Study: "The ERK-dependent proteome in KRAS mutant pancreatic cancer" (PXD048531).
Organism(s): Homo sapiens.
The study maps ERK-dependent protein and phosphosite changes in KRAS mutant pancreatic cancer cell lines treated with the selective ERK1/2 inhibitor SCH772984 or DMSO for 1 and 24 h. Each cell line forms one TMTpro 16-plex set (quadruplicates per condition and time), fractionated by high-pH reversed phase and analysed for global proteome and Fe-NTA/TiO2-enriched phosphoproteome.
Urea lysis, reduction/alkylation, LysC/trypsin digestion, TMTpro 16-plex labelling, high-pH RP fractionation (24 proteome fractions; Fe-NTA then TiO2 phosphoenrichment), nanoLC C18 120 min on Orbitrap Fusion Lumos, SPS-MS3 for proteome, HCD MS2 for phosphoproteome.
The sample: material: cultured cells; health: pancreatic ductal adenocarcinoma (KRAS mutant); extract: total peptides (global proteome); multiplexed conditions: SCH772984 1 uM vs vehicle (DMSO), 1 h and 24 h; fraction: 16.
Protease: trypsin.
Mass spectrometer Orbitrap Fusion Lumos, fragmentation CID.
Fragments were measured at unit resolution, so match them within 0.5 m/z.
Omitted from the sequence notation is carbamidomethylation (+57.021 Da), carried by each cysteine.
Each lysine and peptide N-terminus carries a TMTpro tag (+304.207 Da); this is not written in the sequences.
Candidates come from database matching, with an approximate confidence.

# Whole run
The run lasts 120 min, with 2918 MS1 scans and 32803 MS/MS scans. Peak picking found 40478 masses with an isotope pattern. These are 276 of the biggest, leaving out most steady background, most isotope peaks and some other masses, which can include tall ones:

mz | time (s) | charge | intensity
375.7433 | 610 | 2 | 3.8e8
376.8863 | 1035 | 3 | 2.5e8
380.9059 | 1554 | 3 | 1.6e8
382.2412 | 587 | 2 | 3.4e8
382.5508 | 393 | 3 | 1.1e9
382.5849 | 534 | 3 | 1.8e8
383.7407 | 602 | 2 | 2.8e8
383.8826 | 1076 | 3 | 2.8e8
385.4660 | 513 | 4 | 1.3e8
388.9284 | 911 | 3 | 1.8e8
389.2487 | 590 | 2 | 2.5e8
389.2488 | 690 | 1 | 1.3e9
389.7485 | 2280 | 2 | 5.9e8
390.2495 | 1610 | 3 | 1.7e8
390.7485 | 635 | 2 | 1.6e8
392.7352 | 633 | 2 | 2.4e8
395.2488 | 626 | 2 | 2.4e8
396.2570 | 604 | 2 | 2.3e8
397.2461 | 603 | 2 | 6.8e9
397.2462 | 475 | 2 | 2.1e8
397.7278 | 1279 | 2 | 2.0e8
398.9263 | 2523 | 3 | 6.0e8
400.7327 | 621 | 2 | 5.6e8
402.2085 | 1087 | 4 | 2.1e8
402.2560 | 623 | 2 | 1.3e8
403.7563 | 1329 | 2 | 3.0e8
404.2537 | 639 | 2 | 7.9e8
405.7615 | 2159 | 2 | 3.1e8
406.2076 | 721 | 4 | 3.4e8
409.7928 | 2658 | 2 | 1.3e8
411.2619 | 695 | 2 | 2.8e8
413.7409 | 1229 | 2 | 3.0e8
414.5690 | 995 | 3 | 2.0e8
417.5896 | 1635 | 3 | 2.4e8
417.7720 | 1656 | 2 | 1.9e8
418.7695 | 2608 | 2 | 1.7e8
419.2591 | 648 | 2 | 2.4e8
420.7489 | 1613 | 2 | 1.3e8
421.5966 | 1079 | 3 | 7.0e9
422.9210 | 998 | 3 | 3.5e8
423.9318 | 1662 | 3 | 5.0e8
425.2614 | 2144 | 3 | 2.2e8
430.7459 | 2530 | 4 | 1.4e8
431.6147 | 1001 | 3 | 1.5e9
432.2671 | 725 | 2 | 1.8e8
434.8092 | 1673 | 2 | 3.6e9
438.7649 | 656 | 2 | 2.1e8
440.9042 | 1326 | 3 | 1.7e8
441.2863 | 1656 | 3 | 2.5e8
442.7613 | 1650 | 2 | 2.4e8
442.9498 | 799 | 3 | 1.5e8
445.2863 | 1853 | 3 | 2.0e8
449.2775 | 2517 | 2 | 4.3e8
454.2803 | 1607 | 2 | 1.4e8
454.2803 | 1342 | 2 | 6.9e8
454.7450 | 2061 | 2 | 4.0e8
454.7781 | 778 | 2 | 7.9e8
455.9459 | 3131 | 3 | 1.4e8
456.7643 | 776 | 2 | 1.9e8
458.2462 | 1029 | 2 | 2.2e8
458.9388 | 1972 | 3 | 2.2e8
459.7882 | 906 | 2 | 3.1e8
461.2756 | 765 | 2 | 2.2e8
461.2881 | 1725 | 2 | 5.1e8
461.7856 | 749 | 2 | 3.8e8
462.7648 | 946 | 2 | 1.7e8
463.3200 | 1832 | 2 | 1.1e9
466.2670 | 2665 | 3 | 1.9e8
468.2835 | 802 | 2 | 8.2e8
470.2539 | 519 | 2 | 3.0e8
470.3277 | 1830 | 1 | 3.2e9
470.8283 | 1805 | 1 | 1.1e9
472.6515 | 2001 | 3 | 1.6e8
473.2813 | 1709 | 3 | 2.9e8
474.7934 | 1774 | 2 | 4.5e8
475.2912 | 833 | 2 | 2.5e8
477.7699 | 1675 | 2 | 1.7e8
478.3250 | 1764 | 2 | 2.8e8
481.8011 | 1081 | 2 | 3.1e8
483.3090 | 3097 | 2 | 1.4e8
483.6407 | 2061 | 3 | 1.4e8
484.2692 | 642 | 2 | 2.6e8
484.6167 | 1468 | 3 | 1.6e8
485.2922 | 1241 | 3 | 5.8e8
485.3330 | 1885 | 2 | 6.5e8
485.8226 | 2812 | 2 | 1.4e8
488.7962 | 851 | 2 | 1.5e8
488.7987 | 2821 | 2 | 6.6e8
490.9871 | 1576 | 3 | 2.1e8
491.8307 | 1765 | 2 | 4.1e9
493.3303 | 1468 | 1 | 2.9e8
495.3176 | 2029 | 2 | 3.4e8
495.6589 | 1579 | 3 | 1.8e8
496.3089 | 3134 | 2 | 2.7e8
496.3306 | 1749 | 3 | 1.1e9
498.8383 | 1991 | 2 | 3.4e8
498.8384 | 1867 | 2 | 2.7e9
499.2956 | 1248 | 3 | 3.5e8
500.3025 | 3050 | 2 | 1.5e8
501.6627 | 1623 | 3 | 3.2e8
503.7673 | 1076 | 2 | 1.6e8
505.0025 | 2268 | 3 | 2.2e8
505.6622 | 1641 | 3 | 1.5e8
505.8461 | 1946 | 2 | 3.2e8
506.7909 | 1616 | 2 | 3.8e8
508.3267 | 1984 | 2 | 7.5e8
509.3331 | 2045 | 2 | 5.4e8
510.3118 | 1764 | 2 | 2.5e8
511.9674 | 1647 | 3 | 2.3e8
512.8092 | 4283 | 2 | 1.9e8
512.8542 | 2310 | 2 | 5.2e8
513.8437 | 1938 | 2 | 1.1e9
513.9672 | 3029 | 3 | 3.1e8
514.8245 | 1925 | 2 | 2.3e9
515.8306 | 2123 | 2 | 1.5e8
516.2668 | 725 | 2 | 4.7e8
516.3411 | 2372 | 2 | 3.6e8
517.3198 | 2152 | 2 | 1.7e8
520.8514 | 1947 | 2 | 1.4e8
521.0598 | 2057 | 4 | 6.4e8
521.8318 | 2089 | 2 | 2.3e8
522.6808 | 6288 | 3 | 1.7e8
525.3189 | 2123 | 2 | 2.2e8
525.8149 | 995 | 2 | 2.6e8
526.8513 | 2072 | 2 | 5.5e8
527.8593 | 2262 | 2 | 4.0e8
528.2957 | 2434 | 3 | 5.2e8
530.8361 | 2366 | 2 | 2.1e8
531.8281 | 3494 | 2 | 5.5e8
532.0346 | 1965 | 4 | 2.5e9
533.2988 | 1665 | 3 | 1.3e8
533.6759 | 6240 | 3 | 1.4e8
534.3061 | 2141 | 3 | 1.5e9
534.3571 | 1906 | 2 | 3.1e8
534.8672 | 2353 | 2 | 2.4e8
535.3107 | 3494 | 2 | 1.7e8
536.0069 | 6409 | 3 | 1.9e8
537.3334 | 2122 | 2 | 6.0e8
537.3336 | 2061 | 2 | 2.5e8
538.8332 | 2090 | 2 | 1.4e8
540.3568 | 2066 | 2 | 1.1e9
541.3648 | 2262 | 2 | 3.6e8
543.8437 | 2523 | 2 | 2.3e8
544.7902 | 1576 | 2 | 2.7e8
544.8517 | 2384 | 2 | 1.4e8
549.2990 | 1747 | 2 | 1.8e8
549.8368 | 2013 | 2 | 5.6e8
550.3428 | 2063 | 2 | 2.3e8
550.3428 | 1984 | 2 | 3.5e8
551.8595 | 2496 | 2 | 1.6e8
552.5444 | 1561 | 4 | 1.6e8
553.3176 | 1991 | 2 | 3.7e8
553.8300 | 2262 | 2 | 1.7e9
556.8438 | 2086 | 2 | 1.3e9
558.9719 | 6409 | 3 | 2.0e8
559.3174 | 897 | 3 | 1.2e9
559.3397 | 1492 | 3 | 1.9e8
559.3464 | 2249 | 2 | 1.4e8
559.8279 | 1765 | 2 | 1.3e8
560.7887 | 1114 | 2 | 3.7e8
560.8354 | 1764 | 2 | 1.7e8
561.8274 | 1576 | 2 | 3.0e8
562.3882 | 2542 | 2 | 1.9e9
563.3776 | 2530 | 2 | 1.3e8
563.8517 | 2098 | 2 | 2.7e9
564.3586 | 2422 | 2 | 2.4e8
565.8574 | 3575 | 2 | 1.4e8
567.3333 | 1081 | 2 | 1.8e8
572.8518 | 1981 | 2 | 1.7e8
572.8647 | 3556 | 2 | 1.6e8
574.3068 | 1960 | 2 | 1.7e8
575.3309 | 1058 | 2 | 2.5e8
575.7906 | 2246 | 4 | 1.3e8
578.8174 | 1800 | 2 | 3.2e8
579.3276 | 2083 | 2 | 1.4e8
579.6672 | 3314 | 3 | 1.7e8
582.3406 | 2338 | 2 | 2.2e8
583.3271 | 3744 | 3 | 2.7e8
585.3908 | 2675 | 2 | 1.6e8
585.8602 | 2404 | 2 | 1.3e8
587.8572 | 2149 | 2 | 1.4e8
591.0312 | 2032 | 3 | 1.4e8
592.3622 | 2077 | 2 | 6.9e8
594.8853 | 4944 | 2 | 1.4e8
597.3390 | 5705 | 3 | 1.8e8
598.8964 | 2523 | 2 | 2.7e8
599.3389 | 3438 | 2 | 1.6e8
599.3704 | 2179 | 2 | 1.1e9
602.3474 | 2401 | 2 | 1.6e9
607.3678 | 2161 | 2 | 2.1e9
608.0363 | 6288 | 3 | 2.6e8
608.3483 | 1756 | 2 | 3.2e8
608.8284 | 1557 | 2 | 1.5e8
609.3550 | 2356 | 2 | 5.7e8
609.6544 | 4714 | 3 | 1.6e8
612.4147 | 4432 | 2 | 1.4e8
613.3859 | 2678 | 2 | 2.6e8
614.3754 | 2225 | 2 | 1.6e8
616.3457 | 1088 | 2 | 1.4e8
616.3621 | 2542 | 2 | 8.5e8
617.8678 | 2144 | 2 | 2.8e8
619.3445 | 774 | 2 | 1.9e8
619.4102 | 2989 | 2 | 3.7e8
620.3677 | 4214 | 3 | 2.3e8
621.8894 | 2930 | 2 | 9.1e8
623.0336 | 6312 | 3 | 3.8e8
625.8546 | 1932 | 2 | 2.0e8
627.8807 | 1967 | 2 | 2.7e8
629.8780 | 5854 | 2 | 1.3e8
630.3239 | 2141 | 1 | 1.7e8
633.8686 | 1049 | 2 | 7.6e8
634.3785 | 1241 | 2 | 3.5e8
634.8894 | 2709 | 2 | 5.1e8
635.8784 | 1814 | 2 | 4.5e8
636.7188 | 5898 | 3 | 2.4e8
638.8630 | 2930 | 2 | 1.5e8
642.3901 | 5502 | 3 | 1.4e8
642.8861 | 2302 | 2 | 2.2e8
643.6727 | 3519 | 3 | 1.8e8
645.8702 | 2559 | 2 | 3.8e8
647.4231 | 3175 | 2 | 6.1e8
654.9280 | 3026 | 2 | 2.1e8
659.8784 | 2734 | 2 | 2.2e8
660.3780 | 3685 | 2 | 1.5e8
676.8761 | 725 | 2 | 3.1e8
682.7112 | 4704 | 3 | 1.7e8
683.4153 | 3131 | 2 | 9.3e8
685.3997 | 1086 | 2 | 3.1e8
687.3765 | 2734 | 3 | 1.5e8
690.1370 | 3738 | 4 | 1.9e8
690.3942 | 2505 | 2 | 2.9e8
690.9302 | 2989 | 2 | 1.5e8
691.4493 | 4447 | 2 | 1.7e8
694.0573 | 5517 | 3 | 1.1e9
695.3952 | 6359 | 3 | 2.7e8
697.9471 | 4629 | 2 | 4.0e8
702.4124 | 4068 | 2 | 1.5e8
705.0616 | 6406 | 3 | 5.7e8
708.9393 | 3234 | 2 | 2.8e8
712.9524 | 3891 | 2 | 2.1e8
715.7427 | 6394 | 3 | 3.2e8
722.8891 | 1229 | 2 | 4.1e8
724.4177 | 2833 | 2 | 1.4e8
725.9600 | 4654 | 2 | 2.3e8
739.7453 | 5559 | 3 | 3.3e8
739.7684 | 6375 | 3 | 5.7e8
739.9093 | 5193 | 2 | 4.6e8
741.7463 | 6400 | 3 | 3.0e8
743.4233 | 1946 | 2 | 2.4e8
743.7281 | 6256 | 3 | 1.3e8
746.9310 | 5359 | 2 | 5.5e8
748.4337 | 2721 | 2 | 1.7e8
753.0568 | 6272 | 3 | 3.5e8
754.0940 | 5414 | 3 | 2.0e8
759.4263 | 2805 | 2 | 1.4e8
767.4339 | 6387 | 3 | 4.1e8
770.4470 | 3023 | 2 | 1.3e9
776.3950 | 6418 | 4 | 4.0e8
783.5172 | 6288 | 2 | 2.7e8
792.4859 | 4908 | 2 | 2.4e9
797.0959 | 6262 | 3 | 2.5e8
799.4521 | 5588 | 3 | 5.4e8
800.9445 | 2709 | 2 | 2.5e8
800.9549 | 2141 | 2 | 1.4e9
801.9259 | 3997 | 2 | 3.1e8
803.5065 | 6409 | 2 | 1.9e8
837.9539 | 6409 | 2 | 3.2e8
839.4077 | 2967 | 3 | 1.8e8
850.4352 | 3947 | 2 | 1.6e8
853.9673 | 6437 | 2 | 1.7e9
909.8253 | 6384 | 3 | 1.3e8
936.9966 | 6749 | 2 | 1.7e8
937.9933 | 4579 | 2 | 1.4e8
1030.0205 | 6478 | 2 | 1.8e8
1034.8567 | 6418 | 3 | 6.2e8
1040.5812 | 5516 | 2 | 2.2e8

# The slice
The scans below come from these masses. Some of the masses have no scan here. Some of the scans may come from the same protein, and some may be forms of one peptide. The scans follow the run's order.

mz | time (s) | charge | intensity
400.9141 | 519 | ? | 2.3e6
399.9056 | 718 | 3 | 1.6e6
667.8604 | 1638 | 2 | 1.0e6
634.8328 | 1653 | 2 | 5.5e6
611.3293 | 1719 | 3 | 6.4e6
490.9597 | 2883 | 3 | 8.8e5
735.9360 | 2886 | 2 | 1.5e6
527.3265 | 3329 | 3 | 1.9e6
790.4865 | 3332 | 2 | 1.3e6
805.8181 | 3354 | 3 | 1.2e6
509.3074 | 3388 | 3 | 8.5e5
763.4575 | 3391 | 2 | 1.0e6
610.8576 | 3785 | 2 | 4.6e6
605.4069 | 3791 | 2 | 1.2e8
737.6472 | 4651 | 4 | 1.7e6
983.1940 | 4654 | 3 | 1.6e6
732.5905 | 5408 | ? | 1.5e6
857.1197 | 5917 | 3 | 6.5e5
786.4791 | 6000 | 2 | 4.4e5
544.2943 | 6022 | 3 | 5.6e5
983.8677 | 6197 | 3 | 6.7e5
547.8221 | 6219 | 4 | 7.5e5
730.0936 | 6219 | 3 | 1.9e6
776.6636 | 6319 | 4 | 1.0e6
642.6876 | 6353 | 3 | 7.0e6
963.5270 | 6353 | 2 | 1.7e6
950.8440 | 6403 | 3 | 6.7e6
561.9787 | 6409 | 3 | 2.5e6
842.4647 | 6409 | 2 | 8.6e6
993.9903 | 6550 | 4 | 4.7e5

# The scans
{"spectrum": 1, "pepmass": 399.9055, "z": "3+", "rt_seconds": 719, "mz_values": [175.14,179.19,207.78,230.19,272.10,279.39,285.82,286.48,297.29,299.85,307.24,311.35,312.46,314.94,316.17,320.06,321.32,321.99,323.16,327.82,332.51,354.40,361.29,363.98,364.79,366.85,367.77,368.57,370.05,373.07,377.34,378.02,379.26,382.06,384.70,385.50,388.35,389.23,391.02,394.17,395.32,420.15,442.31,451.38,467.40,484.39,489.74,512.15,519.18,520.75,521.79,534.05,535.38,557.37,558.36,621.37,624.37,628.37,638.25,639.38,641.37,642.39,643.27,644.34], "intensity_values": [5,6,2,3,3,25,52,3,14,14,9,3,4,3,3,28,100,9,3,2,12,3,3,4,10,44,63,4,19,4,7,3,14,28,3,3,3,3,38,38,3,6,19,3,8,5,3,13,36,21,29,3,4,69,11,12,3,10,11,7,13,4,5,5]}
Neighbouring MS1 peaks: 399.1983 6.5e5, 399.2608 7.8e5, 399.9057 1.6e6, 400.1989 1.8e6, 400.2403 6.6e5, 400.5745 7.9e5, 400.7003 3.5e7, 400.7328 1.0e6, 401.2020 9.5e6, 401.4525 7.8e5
Proposed peptide: HQAPTIAR
Probability correct: 98%
Alternative assignments: none close
Peak assignments:
| m/z | ion |
|---|---|
| 175.14 | y1 |
| 279.39 | y5^2+ |
| 285.82 | b2^2+ |
| 321.32 | b3^2+ |
| 370.05 | b4^2+ or y7-H2O^2+ |
| 394.17 | prec-H2O^3+ |
| 442.31 | b1 |
| 557.37 | y5 |
| 558.36 | y5 M+1 |
| 628.37 | y6 |
| 641.37 | b3 |
| 642.39 | b3 M+1 |

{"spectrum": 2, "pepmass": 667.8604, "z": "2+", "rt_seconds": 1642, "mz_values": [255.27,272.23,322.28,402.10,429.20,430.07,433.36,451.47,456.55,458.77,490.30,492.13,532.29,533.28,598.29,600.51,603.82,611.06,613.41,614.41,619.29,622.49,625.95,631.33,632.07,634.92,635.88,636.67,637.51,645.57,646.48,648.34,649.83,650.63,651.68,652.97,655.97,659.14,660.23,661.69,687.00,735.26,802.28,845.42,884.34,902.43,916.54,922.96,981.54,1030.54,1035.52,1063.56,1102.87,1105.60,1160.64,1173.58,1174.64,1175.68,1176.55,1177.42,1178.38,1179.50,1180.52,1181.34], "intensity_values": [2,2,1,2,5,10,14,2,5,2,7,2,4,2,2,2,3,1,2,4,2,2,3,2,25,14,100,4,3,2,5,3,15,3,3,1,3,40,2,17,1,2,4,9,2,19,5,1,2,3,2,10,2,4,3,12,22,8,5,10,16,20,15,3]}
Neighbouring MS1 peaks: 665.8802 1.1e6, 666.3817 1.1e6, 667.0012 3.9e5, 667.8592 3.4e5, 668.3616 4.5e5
Proposed peptide: QGPSQNFPR
Probability correct: 99%
Alternative assignments: none close
Peak assignments:
| m/z | ion |
|---|---|
| 272.23 | y2 |
| 433.36 | b1 |
| 490.30 | b2 |
| 646.48 | a4 |
| 659.14 | prec-H2O^2+ |
| 845.42 | y7 |
| 902.43 | y8 |
| 916.54 | b6 |
| 1063.56 | b7 |
| 1160.64 | b8 |

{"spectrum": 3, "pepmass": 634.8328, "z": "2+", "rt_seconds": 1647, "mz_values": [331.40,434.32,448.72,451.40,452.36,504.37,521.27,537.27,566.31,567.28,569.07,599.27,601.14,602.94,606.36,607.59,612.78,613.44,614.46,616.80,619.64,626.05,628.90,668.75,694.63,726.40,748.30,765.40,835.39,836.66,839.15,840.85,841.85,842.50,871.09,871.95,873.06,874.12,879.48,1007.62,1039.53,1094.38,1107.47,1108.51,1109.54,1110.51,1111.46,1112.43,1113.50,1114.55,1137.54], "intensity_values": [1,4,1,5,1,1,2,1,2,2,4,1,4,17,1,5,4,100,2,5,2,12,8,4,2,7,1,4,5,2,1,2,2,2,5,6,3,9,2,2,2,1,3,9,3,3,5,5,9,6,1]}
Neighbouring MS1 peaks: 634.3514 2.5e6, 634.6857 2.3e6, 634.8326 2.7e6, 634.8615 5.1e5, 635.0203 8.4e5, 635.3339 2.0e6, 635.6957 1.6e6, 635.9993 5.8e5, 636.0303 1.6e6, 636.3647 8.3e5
Proposed peptide: ESLMNQSR
Probability correct: 90%
Alternative assignments: none close
Peak assignments:
| m/z | ion |
|---|---|
| 434.32 | b1 |
| 626.05 | prec-H2O^2+ |
| 765.40 | b4 |
| 835.39 | y7 |

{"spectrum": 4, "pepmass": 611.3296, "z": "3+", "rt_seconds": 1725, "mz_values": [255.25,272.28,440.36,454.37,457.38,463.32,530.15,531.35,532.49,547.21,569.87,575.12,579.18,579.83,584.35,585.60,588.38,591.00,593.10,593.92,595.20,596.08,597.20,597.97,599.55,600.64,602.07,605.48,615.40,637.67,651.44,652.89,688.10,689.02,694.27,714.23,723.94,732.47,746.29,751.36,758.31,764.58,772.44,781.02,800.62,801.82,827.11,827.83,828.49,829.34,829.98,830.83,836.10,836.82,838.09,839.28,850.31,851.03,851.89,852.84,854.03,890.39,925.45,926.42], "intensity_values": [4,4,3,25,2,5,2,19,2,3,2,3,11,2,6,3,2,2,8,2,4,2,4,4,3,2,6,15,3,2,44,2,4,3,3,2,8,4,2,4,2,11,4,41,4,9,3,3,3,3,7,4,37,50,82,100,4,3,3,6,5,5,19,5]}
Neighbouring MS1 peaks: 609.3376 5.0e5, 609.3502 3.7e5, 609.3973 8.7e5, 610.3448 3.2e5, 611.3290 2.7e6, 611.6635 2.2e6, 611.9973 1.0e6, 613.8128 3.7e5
Proposed peptide: PEYGRPNVSAANPR
Probability correct: 99%
Alternative assignments: none close
Peak assignments:
| m/z | ion |
|---|---|
| 272.28 | y2 |
| 454.37 | b5^2+ or y9-H2O^2+ |
| 463.32 | y9^2+ |
| 531.35 | b2 |
| 532.49 | b2 M+1 |
| 605.48 | prec-H2O^3+ |
| 615.40 | y6 |
| 651.44 | y12^2+ |
| 652.89 | b9^2+ |
| 694.27 | b3 |
| 723.94 | b11^2+ |
| 751.36 | b4 |
| 781.02 | b12^2+ |
| 828.49 | y8 |
| 925.45 | y9 |
| 926.42 | y9 M+1 |

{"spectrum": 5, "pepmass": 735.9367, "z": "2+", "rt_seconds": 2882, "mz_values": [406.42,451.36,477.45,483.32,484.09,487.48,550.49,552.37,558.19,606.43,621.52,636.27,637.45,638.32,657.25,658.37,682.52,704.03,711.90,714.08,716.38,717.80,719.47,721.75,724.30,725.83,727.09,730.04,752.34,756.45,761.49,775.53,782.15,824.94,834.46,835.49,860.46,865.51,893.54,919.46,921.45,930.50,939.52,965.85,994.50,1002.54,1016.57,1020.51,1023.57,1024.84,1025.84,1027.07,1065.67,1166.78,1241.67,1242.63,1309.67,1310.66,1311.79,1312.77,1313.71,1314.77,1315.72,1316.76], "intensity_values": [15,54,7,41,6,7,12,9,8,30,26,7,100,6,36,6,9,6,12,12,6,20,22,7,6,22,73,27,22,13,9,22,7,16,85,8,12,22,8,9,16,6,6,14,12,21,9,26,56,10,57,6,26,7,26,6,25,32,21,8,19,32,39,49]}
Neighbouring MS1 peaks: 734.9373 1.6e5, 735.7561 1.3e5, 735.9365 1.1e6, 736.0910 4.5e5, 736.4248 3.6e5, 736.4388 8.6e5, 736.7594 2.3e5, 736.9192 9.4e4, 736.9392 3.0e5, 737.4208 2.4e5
Proposed peptide: TAEIDSVK
Probability correct: 99%
Alternative assignments: none close
Peak assignments:
| m/z | ion |
|---|---|
| 406.42 | b1 |
| 451.36 | y1 |
| 477.45 | b2 |
| 550.49 | y2 |
| 606.43 | b3 |
| 637.45 | y3 |
| 638.32 | y3 M+1 |
| 719.47 | b4 |
| 727.09 | prec-H2O^2+ |
| 752.34 | y4 |
| 834.46 | b5 |
| 835.49 | b5 M+1 |
| 865.51 | y5 |
| 893.54 | a6 |
| 921.45 | b6 |
| 994.50 | y6 |
| 1002.54 | b7-H2O |
| 1020.51 | b7 |
| 1065.67 | y7 |

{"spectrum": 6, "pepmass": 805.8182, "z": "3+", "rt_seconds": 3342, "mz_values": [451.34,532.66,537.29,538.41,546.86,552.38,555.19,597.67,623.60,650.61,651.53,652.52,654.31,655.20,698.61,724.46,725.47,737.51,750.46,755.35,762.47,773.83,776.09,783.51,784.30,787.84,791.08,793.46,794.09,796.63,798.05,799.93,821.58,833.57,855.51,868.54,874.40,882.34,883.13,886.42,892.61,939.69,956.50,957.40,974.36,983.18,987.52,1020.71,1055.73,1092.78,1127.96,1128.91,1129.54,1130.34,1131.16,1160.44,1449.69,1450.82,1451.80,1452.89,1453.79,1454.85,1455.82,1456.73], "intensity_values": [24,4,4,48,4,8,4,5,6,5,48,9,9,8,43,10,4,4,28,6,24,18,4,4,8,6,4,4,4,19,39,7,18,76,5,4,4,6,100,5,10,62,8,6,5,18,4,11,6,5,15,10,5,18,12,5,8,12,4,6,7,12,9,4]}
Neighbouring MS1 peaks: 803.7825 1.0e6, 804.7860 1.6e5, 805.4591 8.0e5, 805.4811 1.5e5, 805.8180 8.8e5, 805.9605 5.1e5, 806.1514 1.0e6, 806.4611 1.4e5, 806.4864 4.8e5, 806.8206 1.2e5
Proposed peptide: KQGGITSDQAAVISK
Probability correct: 99%
Alternative assignments: none close
Peak assignments:
| m/z | ion |
|---|---|
| 451.34 | y1 |
| 538.41 | y2 |
| 546.86 | b5^2+ |
| 651.53 | y3 |
| 652.52 | y3 M+1 |
| 698.61 | b8^2+ |
| 737.51 | b1 |
| 750.46 | y4 |
| 762.47 | b9^2+ |
| 776.09 | y13^2+ |
| 798.05 | b10^2+ |
| 821.58 | y5 |
| 833.57 | b11^2+ |
| 883.13 | b12^2+ |
| 892.61 | y6 |
| 939.69 | b13^2+ |
| 983.18 | b14^2+ |
| 1020.71 | y7 |
| 1092.78 | b5 |

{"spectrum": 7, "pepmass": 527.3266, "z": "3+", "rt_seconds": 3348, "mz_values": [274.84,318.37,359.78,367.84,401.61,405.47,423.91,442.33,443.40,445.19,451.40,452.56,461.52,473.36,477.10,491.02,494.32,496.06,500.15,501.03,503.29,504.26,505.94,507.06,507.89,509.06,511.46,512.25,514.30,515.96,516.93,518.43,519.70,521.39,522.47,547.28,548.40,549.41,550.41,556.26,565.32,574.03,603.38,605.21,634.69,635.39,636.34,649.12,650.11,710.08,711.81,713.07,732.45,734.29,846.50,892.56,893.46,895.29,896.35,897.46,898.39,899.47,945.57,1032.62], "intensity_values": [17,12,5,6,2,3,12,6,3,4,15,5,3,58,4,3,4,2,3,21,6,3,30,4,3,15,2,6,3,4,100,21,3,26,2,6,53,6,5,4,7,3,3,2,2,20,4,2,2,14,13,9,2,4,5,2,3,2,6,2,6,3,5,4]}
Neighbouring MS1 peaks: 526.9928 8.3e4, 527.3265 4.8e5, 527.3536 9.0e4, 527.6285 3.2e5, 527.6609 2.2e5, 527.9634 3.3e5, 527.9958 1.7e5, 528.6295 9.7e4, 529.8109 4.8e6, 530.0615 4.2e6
Proposed peptide: VSNLQVSPK
Probability correct: 99%
Alternative assignments: none close
Peak assignments:
| m/z | ion |
|---|---|
| 274.84 | y2^2+ |
| 318.37 | y3^2+ |
| 367.84 | y4^2+ |
| 423.91 | b5^2+ |
| 451.40 | y1 |
| 452.56 | y1 M+1 |
| 473.36 | b6^2+ |
| 516.93 | b7^2+ |
| 521.39 | prec-H2O^3+ |
| 548.40 | y2 |
| 549.41 | y2 M+1 |
| 605.21 | b3 |
| 635.39 | y3 |
| 636.34 | y3 M+1 |
| 846.50 | b5 |
| 945.57 | b6 |
| 1032.62 | b7 |

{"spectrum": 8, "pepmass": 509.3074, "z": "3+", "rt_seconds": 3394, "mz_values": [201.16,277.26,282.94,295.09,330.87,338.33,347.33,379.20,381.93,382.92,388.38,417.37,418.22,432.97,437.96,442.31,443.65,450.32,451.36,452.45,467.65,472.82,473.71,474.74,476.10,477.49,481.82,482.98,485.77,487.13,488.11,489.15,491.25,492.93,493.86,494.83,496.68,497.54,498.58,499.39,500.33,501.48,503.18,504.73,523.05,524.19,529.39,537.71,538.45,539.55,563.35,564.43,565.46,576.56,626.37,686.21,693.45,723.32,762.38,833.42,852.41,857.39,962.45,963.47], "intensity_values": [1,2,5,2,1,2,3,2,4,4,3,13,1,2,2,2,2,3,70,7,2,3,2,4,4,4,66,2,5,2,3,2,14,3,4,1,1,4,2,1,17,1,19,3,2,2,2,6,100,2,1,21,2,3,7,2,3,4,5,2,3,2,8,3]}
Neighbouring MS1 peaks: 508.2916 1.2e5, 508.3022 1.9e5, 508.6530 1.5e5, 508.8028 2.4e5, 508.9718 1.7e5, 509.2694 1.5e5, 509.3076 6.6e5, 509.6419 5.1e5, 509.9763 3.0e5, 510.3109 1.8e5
Proposed peptide: SQLEAEIK
Probability correct: 95%
Alternative assignments: none close
Peak assignments:
| m/z | ion |
|---|---|
| 381.93 | b4^2+ |
| 382.92 | y4^2+ |
| 417.37 | b5^2+ |
| 451.36 | y1 |
| 452.45 | y1 M+1 |
| 481.82 | b6^2+ |
| 538.45 | b7^2+ |
| 564.43 | y2 |
| 565.46 | y2 M+1 |
| 693.45 | y3 |
| 762.38 | b4 |
| 833.42 | b5 |
| 962.45 | b6 |
| 963.47 | b6 M+1 |

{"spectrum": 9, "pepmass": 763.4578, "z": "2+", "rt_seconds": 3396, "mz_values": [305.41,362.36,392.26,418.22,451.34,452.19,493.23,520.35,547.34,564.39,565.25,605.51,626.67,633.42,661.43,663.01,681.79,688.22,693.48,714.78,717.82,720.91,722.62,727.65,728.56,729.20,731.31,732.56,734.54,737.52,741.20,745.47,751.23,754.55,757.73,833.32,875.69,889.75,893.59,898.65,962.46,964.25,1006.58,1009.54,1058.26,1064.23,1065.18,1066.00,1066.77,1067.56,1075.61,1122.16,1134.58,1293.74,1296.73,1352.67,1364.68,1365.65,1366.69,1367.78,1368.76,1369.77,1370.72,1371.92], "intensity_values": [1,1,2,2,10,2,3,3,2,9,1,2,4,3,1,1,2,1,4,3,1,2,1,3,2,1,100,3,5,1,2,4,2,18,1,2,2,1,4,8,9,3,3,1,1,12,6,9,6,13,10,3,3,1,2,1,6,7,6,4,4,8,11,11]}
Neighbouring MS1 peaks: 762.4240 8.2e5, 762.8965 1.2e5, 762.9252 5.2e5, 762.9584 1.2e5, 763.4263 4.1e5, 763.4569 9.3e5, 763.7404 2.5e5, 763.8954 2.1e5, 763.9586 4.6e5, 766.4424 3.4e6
Same neutral mass as scan 8, in a different charge state and at about the same time. The peaks in common include scan 8's b6, y1, y2 and y3.
Proposed peptide: SQLEAEIK
Probability correct: 98%
Alternative assignments: none close
Peak assignments:
| m/z | ion |
|---|---|
| 392.26 | b1 |
| 451.34 | y1 |
| 452.19 | y1 M+1 |
| 520.35 | b2 |
| 564.39 | y2 |
| 565.25 | y2 M+1 |
| 633.42 | b3 |
| 693.48 | y3 |
| 734.54 | a4 |
| 745.47 | b4-NH3 |
| 754.55 | prec-H2O^2+ |
| 893.59 | y5 |
| 962.46 | b6 |
| 1006.58 | y6 |
| 1075.61 | b7 |
| 1134.58 | y7 |

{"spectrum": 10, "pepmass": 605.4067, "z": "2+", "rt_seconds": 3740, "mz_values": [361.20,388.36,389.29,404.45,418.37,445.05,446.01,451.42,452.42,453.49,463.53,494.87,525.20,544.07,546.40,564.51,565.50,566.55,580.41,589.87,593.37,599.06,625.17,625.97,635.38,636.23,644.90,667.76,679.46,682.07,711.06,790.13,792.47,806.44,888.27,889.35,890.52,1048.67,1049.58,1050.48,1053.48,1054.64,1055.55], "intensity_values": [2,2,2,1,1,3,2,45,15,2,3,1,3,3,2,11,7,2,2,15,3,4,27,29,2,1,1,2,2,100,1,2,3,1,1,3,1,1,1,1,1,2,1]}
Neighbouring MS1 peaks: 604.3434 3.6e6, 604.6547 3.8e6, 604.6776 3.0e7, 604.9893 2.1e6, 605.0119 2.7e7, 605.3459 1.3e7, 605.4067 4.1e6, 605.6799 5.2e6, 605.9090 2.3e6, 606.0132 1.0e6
Proposed peptide: unidentified

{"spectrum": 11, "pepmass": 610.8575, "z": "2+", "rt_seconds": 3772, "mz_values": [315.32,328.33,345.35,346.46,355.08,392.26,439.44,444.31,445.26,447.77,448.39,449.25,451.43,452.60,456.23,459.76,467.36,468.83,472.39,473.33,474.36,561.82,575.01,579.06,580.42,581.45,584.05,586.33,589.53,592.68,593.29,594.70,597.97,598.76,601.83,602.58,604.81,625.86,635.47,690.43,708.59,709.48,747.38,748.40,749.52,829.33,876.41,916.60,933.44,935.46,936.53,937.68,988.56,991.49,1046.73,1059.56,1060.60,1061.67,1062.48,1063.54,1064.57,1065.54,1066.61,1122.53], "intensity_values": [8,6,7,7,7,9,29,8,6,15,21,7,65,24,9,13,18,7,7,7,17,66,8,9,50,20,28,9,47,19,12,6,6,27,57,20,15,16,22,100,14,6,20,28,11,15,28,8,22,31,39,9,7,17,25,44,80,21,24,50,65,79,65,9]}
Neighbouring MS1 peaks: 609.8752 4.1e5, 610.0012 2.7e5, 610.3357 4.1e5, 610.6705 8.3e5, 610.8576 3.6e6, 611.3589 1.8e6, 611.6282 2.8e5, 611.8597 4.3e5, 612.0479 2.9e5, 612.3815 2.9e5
Proposed peptide: SGWIQGLR
Probability correct: 90%
Alternative assignments: none close
Peak assignments:
| m/z | ion |
|---|---|
| 328.33 | y3-NH3 |
| 345.35 | y3 |
| 392.26 | b1 |
| 456.23 | y4-NH3 |
| 586.33 | y5 |
| 601.83 | prec-H2O^2+ |
| 635.47 | b3 |
| 748.40 | b4 |
| 749.52 | b4 M+1 |
| 829.33 | y7 |
| 876.41 | b5 |
| 916.60 | b6-NH3 |
| 933.44 | b6 |
| 1046.73 | b7 |

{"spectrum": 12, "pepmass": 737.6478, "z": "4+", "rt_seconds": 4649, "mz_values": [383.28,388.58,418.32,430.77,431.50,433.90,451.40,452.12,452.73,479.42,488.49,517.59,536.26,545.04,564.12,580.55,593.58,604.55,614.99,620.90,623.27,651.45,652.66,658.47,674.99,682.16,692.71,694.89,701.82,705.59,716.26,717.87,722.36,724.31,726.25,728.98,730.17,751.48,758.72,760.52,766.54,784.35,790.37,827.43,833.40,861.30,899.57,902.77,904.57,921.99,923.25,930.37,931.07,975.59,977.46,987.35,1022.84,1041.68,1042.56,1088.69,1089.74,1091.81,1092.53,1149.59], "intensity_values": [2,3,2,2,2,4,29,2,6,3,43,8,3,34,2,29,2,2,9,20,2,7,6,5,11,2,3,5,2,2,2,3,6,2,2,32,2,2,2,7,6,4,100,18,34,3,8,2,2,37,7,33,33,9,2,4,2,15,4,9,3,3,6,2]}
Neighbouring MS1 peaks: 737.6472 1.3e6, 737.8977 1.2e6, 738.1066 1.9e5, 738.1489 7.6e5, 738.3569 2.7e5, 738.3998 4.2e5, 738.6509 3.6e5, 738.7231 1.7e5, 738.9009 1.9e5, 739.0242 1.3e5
Proposed peptide: LVSDGQALPEM(ox)EIHLQTNAEK
Probability correct: 99%
Alternative assignments: none close
Peak assignments:
| m/z | ion |
|---|---|
| 383.28 | y4^2+ |
| 418.32 | b1 |
| 433.90 | y5^2+ |
| 451.40 | y1 |
| 488.49 | b7^2+ |
| 545.04 | b8^2+ or y11^3+ |
| 580.55 | y2 |
| 604.55 | b3 |
| 614.99 | y13-H2O^3+ or y13-NH3^3+ |
| 620.90 | y13^3+ |
| 651.45 | y3 |
| 930.37 | y13^2+ |
| 975.59 | b7 |
| 1041.68 | b16^2+ |
| 1088.69 | b8 |

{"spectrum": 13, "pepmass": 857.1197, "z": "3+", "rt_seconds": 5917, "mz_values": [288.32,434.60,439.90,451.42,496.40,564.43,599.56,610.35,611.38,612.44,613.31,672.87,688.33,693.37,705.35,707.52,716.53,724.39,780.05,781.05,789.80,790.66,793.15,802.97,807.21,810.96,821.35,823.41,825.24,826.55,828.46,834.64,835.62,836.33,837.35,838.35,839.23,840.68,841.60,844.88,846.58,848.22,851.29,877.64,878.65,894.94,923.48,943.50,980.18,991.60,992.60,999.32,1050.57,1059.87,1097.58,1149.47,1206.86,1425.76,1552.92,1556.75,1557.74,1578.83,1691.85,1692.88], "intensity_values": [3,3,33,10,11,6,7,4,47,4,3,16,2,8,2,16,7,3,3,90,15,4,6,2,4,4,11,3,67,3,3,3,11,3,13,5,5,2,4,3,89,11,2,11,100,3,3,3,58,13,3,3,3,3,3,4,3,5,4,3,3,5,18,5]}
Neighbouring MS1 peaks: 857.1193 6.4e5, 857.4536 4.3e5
Proposed peptide: SSTIYSNSAESFLPGICK
Probability correct: 99%
Alternative assignments: none close
Peak assignments:
| m/z | ion |
|---|---|
| 439.90 | y5^2+ |
| 451.42 | y1 |
| 496.40 | y6^2+ |
| 611.38 | y2 |
| 612.44 | y2 M+1 |
| 672.87 | b10^2+ |
| 693.37 | b4 |
| 707.52 | b11-H2O^2+ |
| 716.53 | b11^2+ |
| 724.39 | y3 |
| 781.05 | b12-H2O^2+ |
| 789.80 | b12^2+ |
| 828.46 | a5 |
| 837.35 | b13-H2O^2+ |
| 846.58 | b13^2+ |
| 878.65 | y5 |
| 894.94 | b14^2+ |
| 923.48 | b15^2+ |
| 943.50 | b6 |
| 980.18 | b16^2+ |
| 991.60 | y6 |
| 992.60 | y6 M+1 |
| 1425.76 | y10 |
| 1578.83 | b12 |
| 1691.85 | b13 |
| 1692.88 | b13 M+1 |

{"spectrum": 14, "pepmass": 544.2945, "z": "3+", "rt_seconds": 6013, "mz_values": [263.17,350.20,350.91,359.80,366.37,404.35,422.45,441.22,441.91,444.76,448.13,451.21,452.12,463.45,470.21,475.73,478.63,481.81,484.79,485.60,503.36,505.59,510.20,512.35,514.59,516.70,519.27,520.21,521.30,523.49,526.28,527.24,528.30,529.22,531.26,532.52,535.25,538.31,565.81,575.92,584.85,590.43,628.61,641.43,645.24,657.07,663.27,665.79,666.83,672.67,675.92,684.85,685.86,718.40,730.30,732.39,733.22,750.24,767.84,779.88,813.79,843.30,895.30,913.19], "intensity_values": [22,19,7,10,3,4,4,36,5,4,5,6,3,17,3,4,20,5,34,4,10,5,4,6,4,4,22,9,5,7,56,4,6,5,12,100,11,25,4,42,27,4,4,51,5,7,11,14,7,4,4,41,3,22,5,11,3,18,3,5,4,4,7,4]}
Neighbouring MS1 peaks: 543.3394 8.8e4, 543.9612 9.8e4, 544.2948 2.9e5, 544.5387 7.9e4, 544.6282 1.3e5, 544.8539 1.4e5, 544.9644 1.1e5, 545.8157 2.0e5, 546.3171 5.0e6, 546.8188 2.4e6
Proposed peptide: VVSQYSSLLSPM(ox)
Probability correct: 98%
Alternative assignments: none close
Peak assignments:
| m/z | ion |
|---|---|
| 263.17 | y2 |
| 350.20 | y3 |
| 359.80 | b4^2+ |
| 404.35 | b1 |
| 441.22 | b5^2+ |
| 484.79 | b6^2+ |
| 503.36 | b2 |
| 519.27 | b7-H2O^2+ |
| 538.31 | prec-H2O^3+ |
| 575.92 | b8-H2O^2+ |
| 584.85 | b8^2+ |
| 590.43 | b3 |
| 641.43 | b9^2+ |
| 663.27 | y6 |
| 684.85 | b10^2+ |
| 718.40 | b4 |
| 750.24 | y7 |

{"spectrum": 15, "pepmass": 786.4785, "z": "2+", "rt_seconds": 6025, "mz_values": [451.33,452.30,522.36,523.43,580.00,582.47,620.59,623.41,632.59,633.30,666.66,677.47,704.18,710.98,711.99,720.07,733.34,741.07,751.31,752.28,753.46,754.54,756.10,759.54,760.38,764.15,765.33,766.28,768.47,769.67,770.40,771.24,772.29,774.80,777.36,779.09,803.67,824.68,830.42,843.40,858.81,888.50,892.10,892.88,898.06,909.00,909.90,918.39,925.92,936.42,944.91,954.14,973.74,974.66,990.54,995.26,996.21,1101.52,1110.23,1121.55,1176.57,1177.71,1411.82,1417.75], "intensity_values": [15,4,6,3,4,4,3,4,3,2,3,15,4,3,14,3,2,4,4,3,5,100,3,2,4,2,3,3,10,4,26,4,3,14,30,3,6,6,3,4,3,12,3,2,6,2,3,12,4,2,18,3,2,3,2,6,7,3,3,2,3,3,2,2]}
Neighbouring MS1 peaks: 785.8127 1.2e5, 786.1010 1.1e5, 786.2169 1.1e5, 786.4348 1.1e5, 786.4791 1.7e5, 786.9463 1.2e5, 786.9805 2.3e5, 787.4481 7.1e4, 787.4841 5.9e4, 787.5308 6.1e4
Proposed peptide: none found

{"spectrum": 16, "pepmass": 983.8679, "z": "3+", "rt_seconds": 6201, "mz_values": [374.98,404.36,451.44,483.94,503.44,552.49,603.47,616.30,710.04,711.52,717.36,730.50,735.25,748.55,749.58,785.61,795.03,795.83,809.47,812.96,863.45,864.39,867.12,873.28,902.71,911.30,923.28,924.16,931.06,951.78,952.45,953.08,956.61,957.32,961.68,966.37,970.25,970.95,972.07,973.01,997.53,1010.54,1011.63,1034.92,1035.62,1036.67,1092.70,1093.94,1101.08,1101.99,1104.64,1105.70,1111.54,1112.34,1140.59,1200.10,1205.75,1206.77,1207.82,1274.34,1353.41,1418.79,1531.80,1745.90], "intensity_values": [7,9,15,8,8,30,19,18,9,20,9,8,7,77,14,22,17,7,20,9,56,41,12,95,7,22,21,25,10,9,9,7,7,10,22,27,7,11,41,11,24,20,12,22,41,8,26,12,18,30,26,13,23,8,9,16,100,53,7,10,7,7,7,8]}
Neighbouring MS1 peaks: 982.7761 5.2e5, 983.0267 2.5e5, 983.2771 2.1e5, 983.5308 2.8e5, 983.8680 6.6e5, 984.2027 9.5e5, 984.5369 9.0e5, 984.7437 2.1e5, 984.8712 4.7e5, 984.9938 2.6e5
Proposed peptide: VVLNM(ox)NLTPTQGSYTFDPVTK
Probability correct: 99%
Alternative assignments: none close
Peak assignments:
| m/z | ion |
|---|---|
| 374.98 | y4^2+ |
| 404.36 | b1 |
| 451.44 | y1 |
| 503.44 | b2 |
| 552.49 | y2 |
| 603.47 | b8^2+ |
| 616.30 | b3 |
| 710.04 | y10^2+ |
| 730.50 | b4 |
| 748.55 | y4 |
| 749.58 | y4 M+1 |
| 795.03 | b12^2+ |
| 863.45 | y5 |
| 873.28 | y13^2+ |
| 923.28 | y14^2+ |
| 961.68 | b15-H2O^2+ |
| 970.95 | b15^2+ or y15-H2O^2+ |
| 1010.54 | y6 |
| 1011.63 | y6 M+1 |
| 1092.70 | b17-H2O^2+ |
| 1101.99 | b17^2+ |
| 1104.64 | b7 |
| 1105.70 | b7 M+1 |
| 1111.54 | y7 |
| 1112.34 | y7 M+1 |
| 1200.10 | b19^2+ |
| 1205.75 | b8 |
| 1206.77 | b8 M+1 |
| 1418.79 | y10 |
| 1531.80 | b11 |

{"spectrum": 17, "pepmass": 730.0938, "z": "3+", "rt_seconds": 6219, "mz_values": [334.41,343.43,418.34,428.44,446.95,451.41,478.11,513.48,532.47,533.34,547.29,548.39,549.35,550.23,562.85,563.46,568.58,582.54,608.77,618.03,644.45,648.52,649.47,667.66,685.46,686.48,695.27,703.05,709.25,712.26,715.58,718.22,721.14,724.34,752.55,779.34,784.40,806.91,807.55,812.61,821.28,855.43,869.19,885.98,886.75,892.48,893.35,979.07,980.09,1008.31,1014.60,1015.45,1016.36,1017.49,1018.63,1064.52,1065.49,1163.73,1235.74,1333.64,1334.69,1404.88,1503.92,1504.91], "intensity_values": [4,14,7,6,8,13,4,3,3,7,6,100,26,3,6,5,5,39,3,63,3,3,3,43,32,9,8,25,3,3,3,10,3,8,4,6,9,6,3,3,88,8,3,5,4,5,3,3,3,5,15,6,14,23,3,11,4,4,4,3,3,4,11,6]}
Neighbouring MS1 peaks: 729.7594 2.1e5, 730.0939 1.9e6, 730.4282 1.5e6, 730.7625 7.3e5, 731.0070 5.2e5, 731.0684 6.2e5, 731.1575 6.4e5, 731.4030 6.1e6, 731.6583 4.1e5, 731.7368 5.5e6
Proposed peptide: IETMLGDVAVAVHPK
Probability correct: 99%
Alternative assignments: none close
Peak assignments:
| m/z | ion |
|---|---|
| 343.43 | y3^2+ |
| 418.34 | b1 |
| 428.44 | y5^2+ |
| 446.95 | b5^2+ |
| 451.41 | y1 |
| 513.48 | y7^2+ |
| 547.29 | b2 |
| 548.39 | y2 |
| 549.35 | y2 M+1 |
| 562.85 | y8^2+ |
| 582.54 | b8^2+ |
| 618.03 | b9^2+ |
| 648.52 | b3 |
| 667.66 | b10^2+ |
| 685.46 | y3 |
| 686.48 | y3 M+1 |
| 703.05 | b11^2+ |
| 752.55 | b12^2+ |
| 779.34 | b4 |
| 784.40 | y4 |
| 821.28 | b13^2+ or y13^2+ |
| 855.43 | y5 |
| 885.98 | y14^2+ |
| 892.48 | b5 |
| 1064.52 | b7 |
| 1065.49 | b7 M+1 |
| 1163.73 | b8 |
| 1333.64 | b10 |
| 1334.69 | b10 M+1 |
| 1404.88 | b11 |
| 1503.92 | b12 |
| 1504.91 | b12 M+1 |

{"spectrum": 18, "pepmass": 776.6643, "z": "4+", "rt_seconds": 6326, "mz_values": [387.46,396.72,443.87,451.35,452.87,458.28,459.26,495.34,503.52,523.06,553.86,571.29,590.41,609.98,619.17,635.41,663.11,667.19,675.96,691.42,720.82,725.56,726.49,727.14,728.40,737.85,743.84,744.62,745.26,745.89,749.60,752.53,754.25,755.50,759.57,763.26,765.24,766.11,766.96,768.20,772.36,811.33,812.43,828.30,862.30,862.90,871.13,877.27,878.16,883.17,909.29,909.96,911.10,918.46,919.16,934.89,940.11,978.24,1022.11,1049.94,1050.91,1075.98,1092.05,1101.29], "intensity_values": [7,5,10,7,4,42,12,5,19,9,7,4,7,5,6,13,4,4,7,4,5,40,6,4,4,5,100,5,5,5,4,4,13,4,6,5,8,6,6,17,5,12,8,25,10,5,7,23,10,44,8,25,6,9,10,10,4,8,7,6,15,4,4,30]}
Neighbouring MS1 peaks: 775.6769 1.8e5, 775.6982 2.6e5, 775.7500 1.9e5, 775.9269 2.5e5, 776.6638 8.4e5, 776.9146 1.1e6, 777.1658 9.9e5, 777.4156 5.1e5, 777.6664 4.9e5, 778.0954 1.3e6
Proposed peptide: SVVNSITGSSNVGDTLPTGQLSNIPWR
Probability correct: 90%
Alternative assignments: none close
Peak assignments:
| m/z | ion |
|---|---|
| 458.28 | y3 |
| 459.26 | y3 M+1 |
| 503.52 | b7^2+ |
| 571.29 | y4 |
| 590.41 | b3 |
| 725.56 | b12^2+ |
| 754.25 | b13^2+ |
| 811.33 | b14^2+ |
| 828.30 | y15^2+ |
| 862.30 | b15^2+ |
| 877.27 | y16^2+ |
| 918.46 | b16^2+ |
| 934.89 | y17^2+ |
| 978.24 | y18^2+ |

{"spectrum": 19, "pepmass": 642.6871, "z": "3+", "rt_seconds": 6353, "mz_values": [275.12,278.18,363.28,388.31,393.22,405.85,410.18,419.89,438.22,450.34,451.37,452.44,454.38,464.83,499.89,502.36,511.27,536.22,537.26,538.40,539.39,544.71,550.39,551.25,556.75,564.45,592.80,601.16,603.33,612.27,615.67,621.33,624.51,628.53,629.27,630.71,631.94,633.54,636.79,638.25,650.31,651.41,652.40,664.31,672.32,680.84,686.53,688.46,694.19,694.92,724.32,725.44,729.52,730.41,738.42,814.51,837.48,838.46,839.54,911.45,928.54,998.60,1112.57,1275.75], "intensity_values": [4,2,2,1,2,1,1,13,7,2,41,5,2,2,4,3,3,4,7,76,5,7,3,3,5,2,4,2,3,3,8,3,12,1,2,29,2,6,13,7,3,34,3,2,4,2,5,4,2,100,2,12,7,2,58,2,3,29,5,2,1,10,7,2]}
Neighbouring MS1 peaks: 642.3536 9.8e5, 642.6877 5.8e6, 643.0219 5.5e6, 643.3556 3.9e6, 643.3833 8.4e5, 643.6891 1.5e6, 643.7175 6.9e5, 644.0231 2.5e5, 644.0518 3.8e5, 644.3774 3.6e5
Proposed peptide: FCLICNYLSK
Probability correct: 99%
Alternative assignments: none close
Peak assignments:
| m/z | ion |
|---|---|
| 419.89 | b4^2+ |
| 451.37 | y1 |
| 464.83 | y5^2+ |
| 499.89 | b5^2+ |
| 538.40 | y2 |
| 539.39 | y2 M+1 |
| 556.75 | b6^2+ |
| 612.27 | b2 |
| 633.54 | y3-H2O |
| 636.79 | prec-H2O^3+ |
| 651.41 | y3 |
| 652.40 | y3 M+1 |
| 694.92 | b8^2+ |
| 725.44 | b3 |
| 814.51 | y4 |
| 838.46 | b4 |
| 839.54 | b4 M+1 |
| 928.54 | y5 |
| 998.60 | b5 |
| 1112.57 | b6 |
| 1275.75 | b7 |

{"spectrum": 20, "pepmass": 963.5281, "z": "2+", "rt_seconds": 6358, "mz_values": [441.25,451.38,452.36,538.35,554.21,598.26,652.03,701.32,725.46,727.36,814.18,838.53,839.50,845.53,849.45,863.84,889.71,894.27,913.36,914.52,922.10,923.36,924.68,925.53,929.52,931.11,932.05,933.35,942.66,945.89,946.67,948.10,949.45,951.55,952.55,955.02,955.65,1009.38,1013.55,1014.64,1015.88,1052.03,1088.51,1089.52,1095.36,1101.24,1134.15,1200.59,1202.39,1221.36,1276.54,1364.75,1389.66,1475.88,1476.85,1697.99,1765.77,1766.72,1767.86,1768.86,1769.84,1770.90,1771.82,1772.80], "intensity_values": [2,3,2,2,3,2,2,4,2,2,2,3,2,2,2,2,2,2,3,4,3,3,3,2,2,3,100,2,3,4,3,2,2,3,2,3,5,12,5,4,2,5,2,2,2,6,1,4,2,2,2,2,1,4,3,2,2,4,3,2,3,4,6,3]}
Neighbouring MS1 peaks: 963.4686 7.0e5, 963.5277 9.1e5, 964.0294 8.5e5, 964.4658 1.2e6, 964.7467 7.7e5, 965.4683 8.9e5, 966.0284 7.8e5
Same neutral mass as scan 19, in a different charge state and at about the same time. The peaks in common include scan 19's b4, y1 and y2.
Proposed peptide: FCLICNYLSK
Probability correct: 90%
Alternative assignments: none close
Peak assignments:
| m/z | ion |
|---|---|
| 451.38 | y1 |
| 538.35 | y2 |
| 838.53 | b4 |
| 1088.51 | y6 |
| 1475.88 | b9 |
| 1476.85 | b9 M+1 |

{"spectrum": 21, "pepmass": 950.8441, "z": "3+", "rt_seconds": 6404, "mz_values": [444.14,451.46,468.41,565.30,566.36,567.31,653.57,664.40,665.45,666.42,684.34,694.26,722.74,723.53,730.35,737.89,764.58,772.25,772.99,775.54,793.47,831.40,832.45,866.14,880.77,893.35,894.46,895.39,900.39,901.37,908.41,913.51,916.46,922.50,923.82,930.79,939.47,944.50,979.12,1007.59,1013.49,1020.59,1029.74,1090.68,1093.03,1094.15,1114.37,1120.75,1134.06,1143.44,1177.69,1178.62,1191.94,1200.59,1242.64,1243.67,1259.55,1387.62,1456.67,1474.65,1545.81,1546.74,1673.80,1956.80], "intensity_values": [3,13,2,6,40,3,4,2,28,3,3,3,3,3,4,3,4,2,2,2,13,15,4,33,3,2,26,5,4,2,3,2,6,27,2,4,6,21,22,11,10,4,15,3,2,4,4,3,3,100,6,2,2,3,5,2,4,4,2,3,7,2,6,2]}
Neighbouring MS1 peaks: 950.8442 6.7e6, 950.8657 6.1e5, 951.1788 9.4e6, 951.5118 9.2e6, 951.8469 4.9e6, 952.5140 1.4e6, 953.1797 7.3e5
Proposed peptide: YSEFLPSMQSAQGLITQVDK
Probability correct: 99%
Alternative assignments: none close
Peak assignments:
| m/z | ion |
|---|---|
| 451.46 | y1 |
| 468.41 | b1 |
| 566.36 | y2 |
| 567.31 | y2 M+1 |
| 653.57 | y9^2+ |
| 665.45 | y3 |
| 684.34 | b3 |
| 737.89 | b10^2+ |
| 775.54 | y4-H2O |
| 793.47 | y4 |
| 831.40 | b4 |
| 832.45 | b4 M+1 |
| 866.14 | b13^2+ |
| 894.46 | y5 |
| 895.39 | y5 M+1 |
| 913.51 | b14-H2O^2+ |
| 916.46 | a5 |
| 922.50 | b14^2+ |
| 944.50 | b5 |
| 979.12 | b15^2+ |
| 1007.59 | y6 |
| 1013.49 | a6 |
| 1020.59 | b16-H2O^2+ |
| 1029.74 | b16^2+ |
| 1120.75 | y7 |
| 1134.06 | b18-H2O^2+ |
| 1143.44 | b18^2+ |
| 1177.69 | y8 |
| 1178.62 | y8 M+1 |
| 1200.59 | b19^2+ |
| 1259.55 | b8 |
| 1387.62 | b9 |
| 1456.67 | b10-H2O |
| 1474.65 | b10 |
| 1545.81 | b11 |
| 1546.74 | b11 M+1 |
| 1673.80 | b12 |

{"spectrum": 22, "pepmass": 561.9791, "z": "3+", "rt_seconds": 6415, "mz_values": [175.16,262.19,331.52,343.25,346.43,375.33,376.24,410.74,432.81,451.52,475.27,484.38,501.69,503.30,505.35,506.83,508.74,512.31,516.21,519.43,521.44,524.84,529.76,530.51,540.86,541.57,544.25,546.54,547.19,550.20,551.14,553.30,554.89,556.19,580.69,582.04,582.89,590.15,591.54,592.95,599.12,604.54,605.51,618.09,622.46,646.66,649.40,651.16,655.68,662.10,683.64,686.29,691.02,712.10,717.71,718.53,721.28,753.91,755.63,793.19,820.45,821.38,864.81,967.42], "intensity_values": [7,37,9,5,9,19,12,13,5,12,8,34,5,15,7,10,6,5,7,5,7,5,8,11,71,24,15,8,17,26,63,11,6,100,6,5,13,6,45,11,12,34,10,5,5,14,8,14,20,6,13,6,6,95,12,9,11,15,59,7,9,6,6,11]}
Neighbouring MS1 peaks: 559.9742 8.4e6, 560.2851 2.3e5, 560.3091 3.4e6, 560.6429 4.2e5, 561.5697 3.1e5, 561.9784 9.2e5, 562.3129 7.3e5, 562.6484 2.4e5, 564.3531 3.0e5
Proposed peptide: DSALEFLTQLSR
Probability correct: 99%
Alternative assignments: none close
Peak assignments:
| m/z | ion |
|---|---|
| 175.16 | y1 |
| 262.19 | y2 |
| 346.43 | b4^2+ |
| 375.33 | y3 |
| 432.81 | y7^2+ |
| 484.38 | b6^2+ |
| 503.30 | y4 |
| 540.86 | b7^2+ |
| 556.19 | prec-H2O^3+ |
| 591.54 | b8^2+ |
| 604.54 | y5 |
| 605.51 | y5 M+1 |
| 646.66 | b9-H2O^2+ |
| 655.68 | b9^2+ |
| 712.10 | b10^2+ |
| 755.63 | b11^2+ |
| 820.45 | b5 |
| 821.38 | b5 M+1 |
| 967.42 | b6 |

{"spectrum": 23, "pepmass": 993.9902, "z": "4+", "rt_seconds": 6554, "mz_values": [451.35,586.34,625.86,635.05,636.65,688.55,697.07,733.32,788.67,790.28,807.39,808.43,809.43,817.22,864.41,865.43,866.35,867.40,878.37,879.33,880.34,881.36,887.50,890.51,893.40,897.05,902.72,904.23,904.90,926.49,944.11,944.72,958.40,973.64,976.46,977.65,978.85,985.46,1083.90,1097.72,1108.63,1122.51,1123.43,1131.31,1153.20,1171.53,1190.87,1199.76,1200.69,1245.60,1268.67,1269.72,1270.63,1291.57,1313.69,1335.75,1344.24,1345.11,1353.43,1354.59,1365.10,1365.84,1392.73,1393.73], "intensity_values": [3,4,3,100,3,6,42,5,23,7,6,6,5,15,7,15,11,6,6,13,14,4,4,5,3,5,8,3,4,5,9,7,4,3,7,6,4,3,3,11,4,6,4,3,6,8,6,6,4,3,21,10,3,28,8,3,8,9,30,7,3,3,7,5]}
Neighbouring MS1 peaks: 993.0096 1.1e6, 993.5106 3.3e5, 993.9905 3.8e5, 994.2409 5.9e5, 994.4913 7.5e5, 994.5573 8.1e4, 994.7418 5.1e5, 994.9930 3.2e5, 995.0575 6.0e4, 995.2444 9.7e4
Proposed peptide: none found

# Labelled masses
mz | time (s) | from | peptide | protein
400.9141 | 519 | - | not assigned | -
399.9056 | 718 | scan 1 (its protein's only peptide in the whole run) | HQAPTIAR | DOLK (rests on one peptide)
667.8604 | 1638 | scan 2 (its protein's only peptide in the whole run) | QGPSQNFPR | SMARCAL1 (rests on one peptide)
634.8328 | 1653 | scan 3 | ESLMNQSR | COMMD1
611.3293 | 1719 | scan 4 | PEYGRPNVSAANPR | VARS1
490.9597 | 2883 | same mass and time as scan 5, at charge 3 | TAEIDSVK | KIF14
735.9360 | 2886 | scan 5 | TAEIDSVK | KIF14
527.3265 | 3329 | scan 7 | VSNLQVSPK | PIK3C2A
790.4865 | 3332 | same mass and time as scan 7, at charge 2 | VSNLQVSPK | PIK3C2A
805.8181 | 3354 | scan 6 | KQGGITSDQAAVISK | COMMD1
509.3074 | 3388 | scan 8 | SQLEAEIK | KIF14
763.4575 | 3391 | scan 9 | SQLEAEIK | KIF14
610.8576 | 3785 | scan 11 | SGWIQGLR | BRAT1
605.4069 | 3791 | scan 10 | not assigned | -
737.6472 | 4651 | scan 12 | LVSDGQALPEM(ox)EIHLQTNAEK | TRAP1
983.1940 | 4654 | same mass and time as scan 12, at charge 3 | LVSDGQALPEM(ox)EIHLQTNAEK | TRAP1
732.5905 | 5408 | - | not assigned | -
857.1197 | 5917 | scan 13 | SSTIYSNSAESFLPGICK | KIF14
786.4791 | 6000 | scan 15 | not assigned | -
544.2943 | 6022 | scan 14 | VVSQYSSLLSPM(ox) | CCT4
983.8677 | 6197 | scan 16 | VVLNM(ox)NLTPTQGSYTFDPVTK | AP3M1
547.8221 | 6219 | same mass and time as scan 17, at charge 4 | IETMLGDVAVAVHPK | VARS1
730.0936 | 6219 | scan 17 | IETMLGDVAVAVHPK | VARS1
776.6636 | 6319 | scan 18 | SVVNSITGSSNVGDTLPTGQLSNIPWR | AP3M1
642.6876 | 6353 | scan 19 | FCLICNYLSK | RFC5
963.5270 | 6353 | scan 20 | FCLICNYLSK | RFC5
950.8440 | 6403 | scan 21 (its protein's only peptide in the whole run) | YSEFLPSMQSAQGLITQVDK | ZW10 (rests on one peptide)
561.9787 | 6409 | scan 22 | DSALEFLTQLSR | BRAT1
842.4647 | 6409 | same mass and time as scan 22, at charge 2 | DSALEFLTQLSR | BRAT1
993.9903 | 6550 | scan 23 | not assigned | -

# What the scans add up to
- Scans 3 and 6: 2 peptides of COMM domain-containing protein 1 (COMMD1, Q8N668). These scans cover residues 82-96 and 107-114 of its 190 residues.
- Scans 4 and 17: 2 peptides of Valine--tRNA ligase (VARS1, P26640). These scans cover residues 321-334 and 538-552 of its 1264 residues.
- Scans 5, 8, 9 and 13: 3 peptides of Kinesin-like protein KIF14 (KIF14, Q15058). These scans cover residues 135-142, 937-944 and 1226-1243 of its 1648 residues.
- Scans 11 and 22: 2 peptides of Integrator complex assembly factor BRAT1 (BRAT1, Q6PJG6). These scans cover residues 121-128 and 518-529 of its 821 residues.
- Scans 16 and 18: 2 peptides of AP-3 complex subunit mu-1 (AP3M1, Q9Y2T2). These scans cover residues 142-168 and 317-337 of its 418 residues.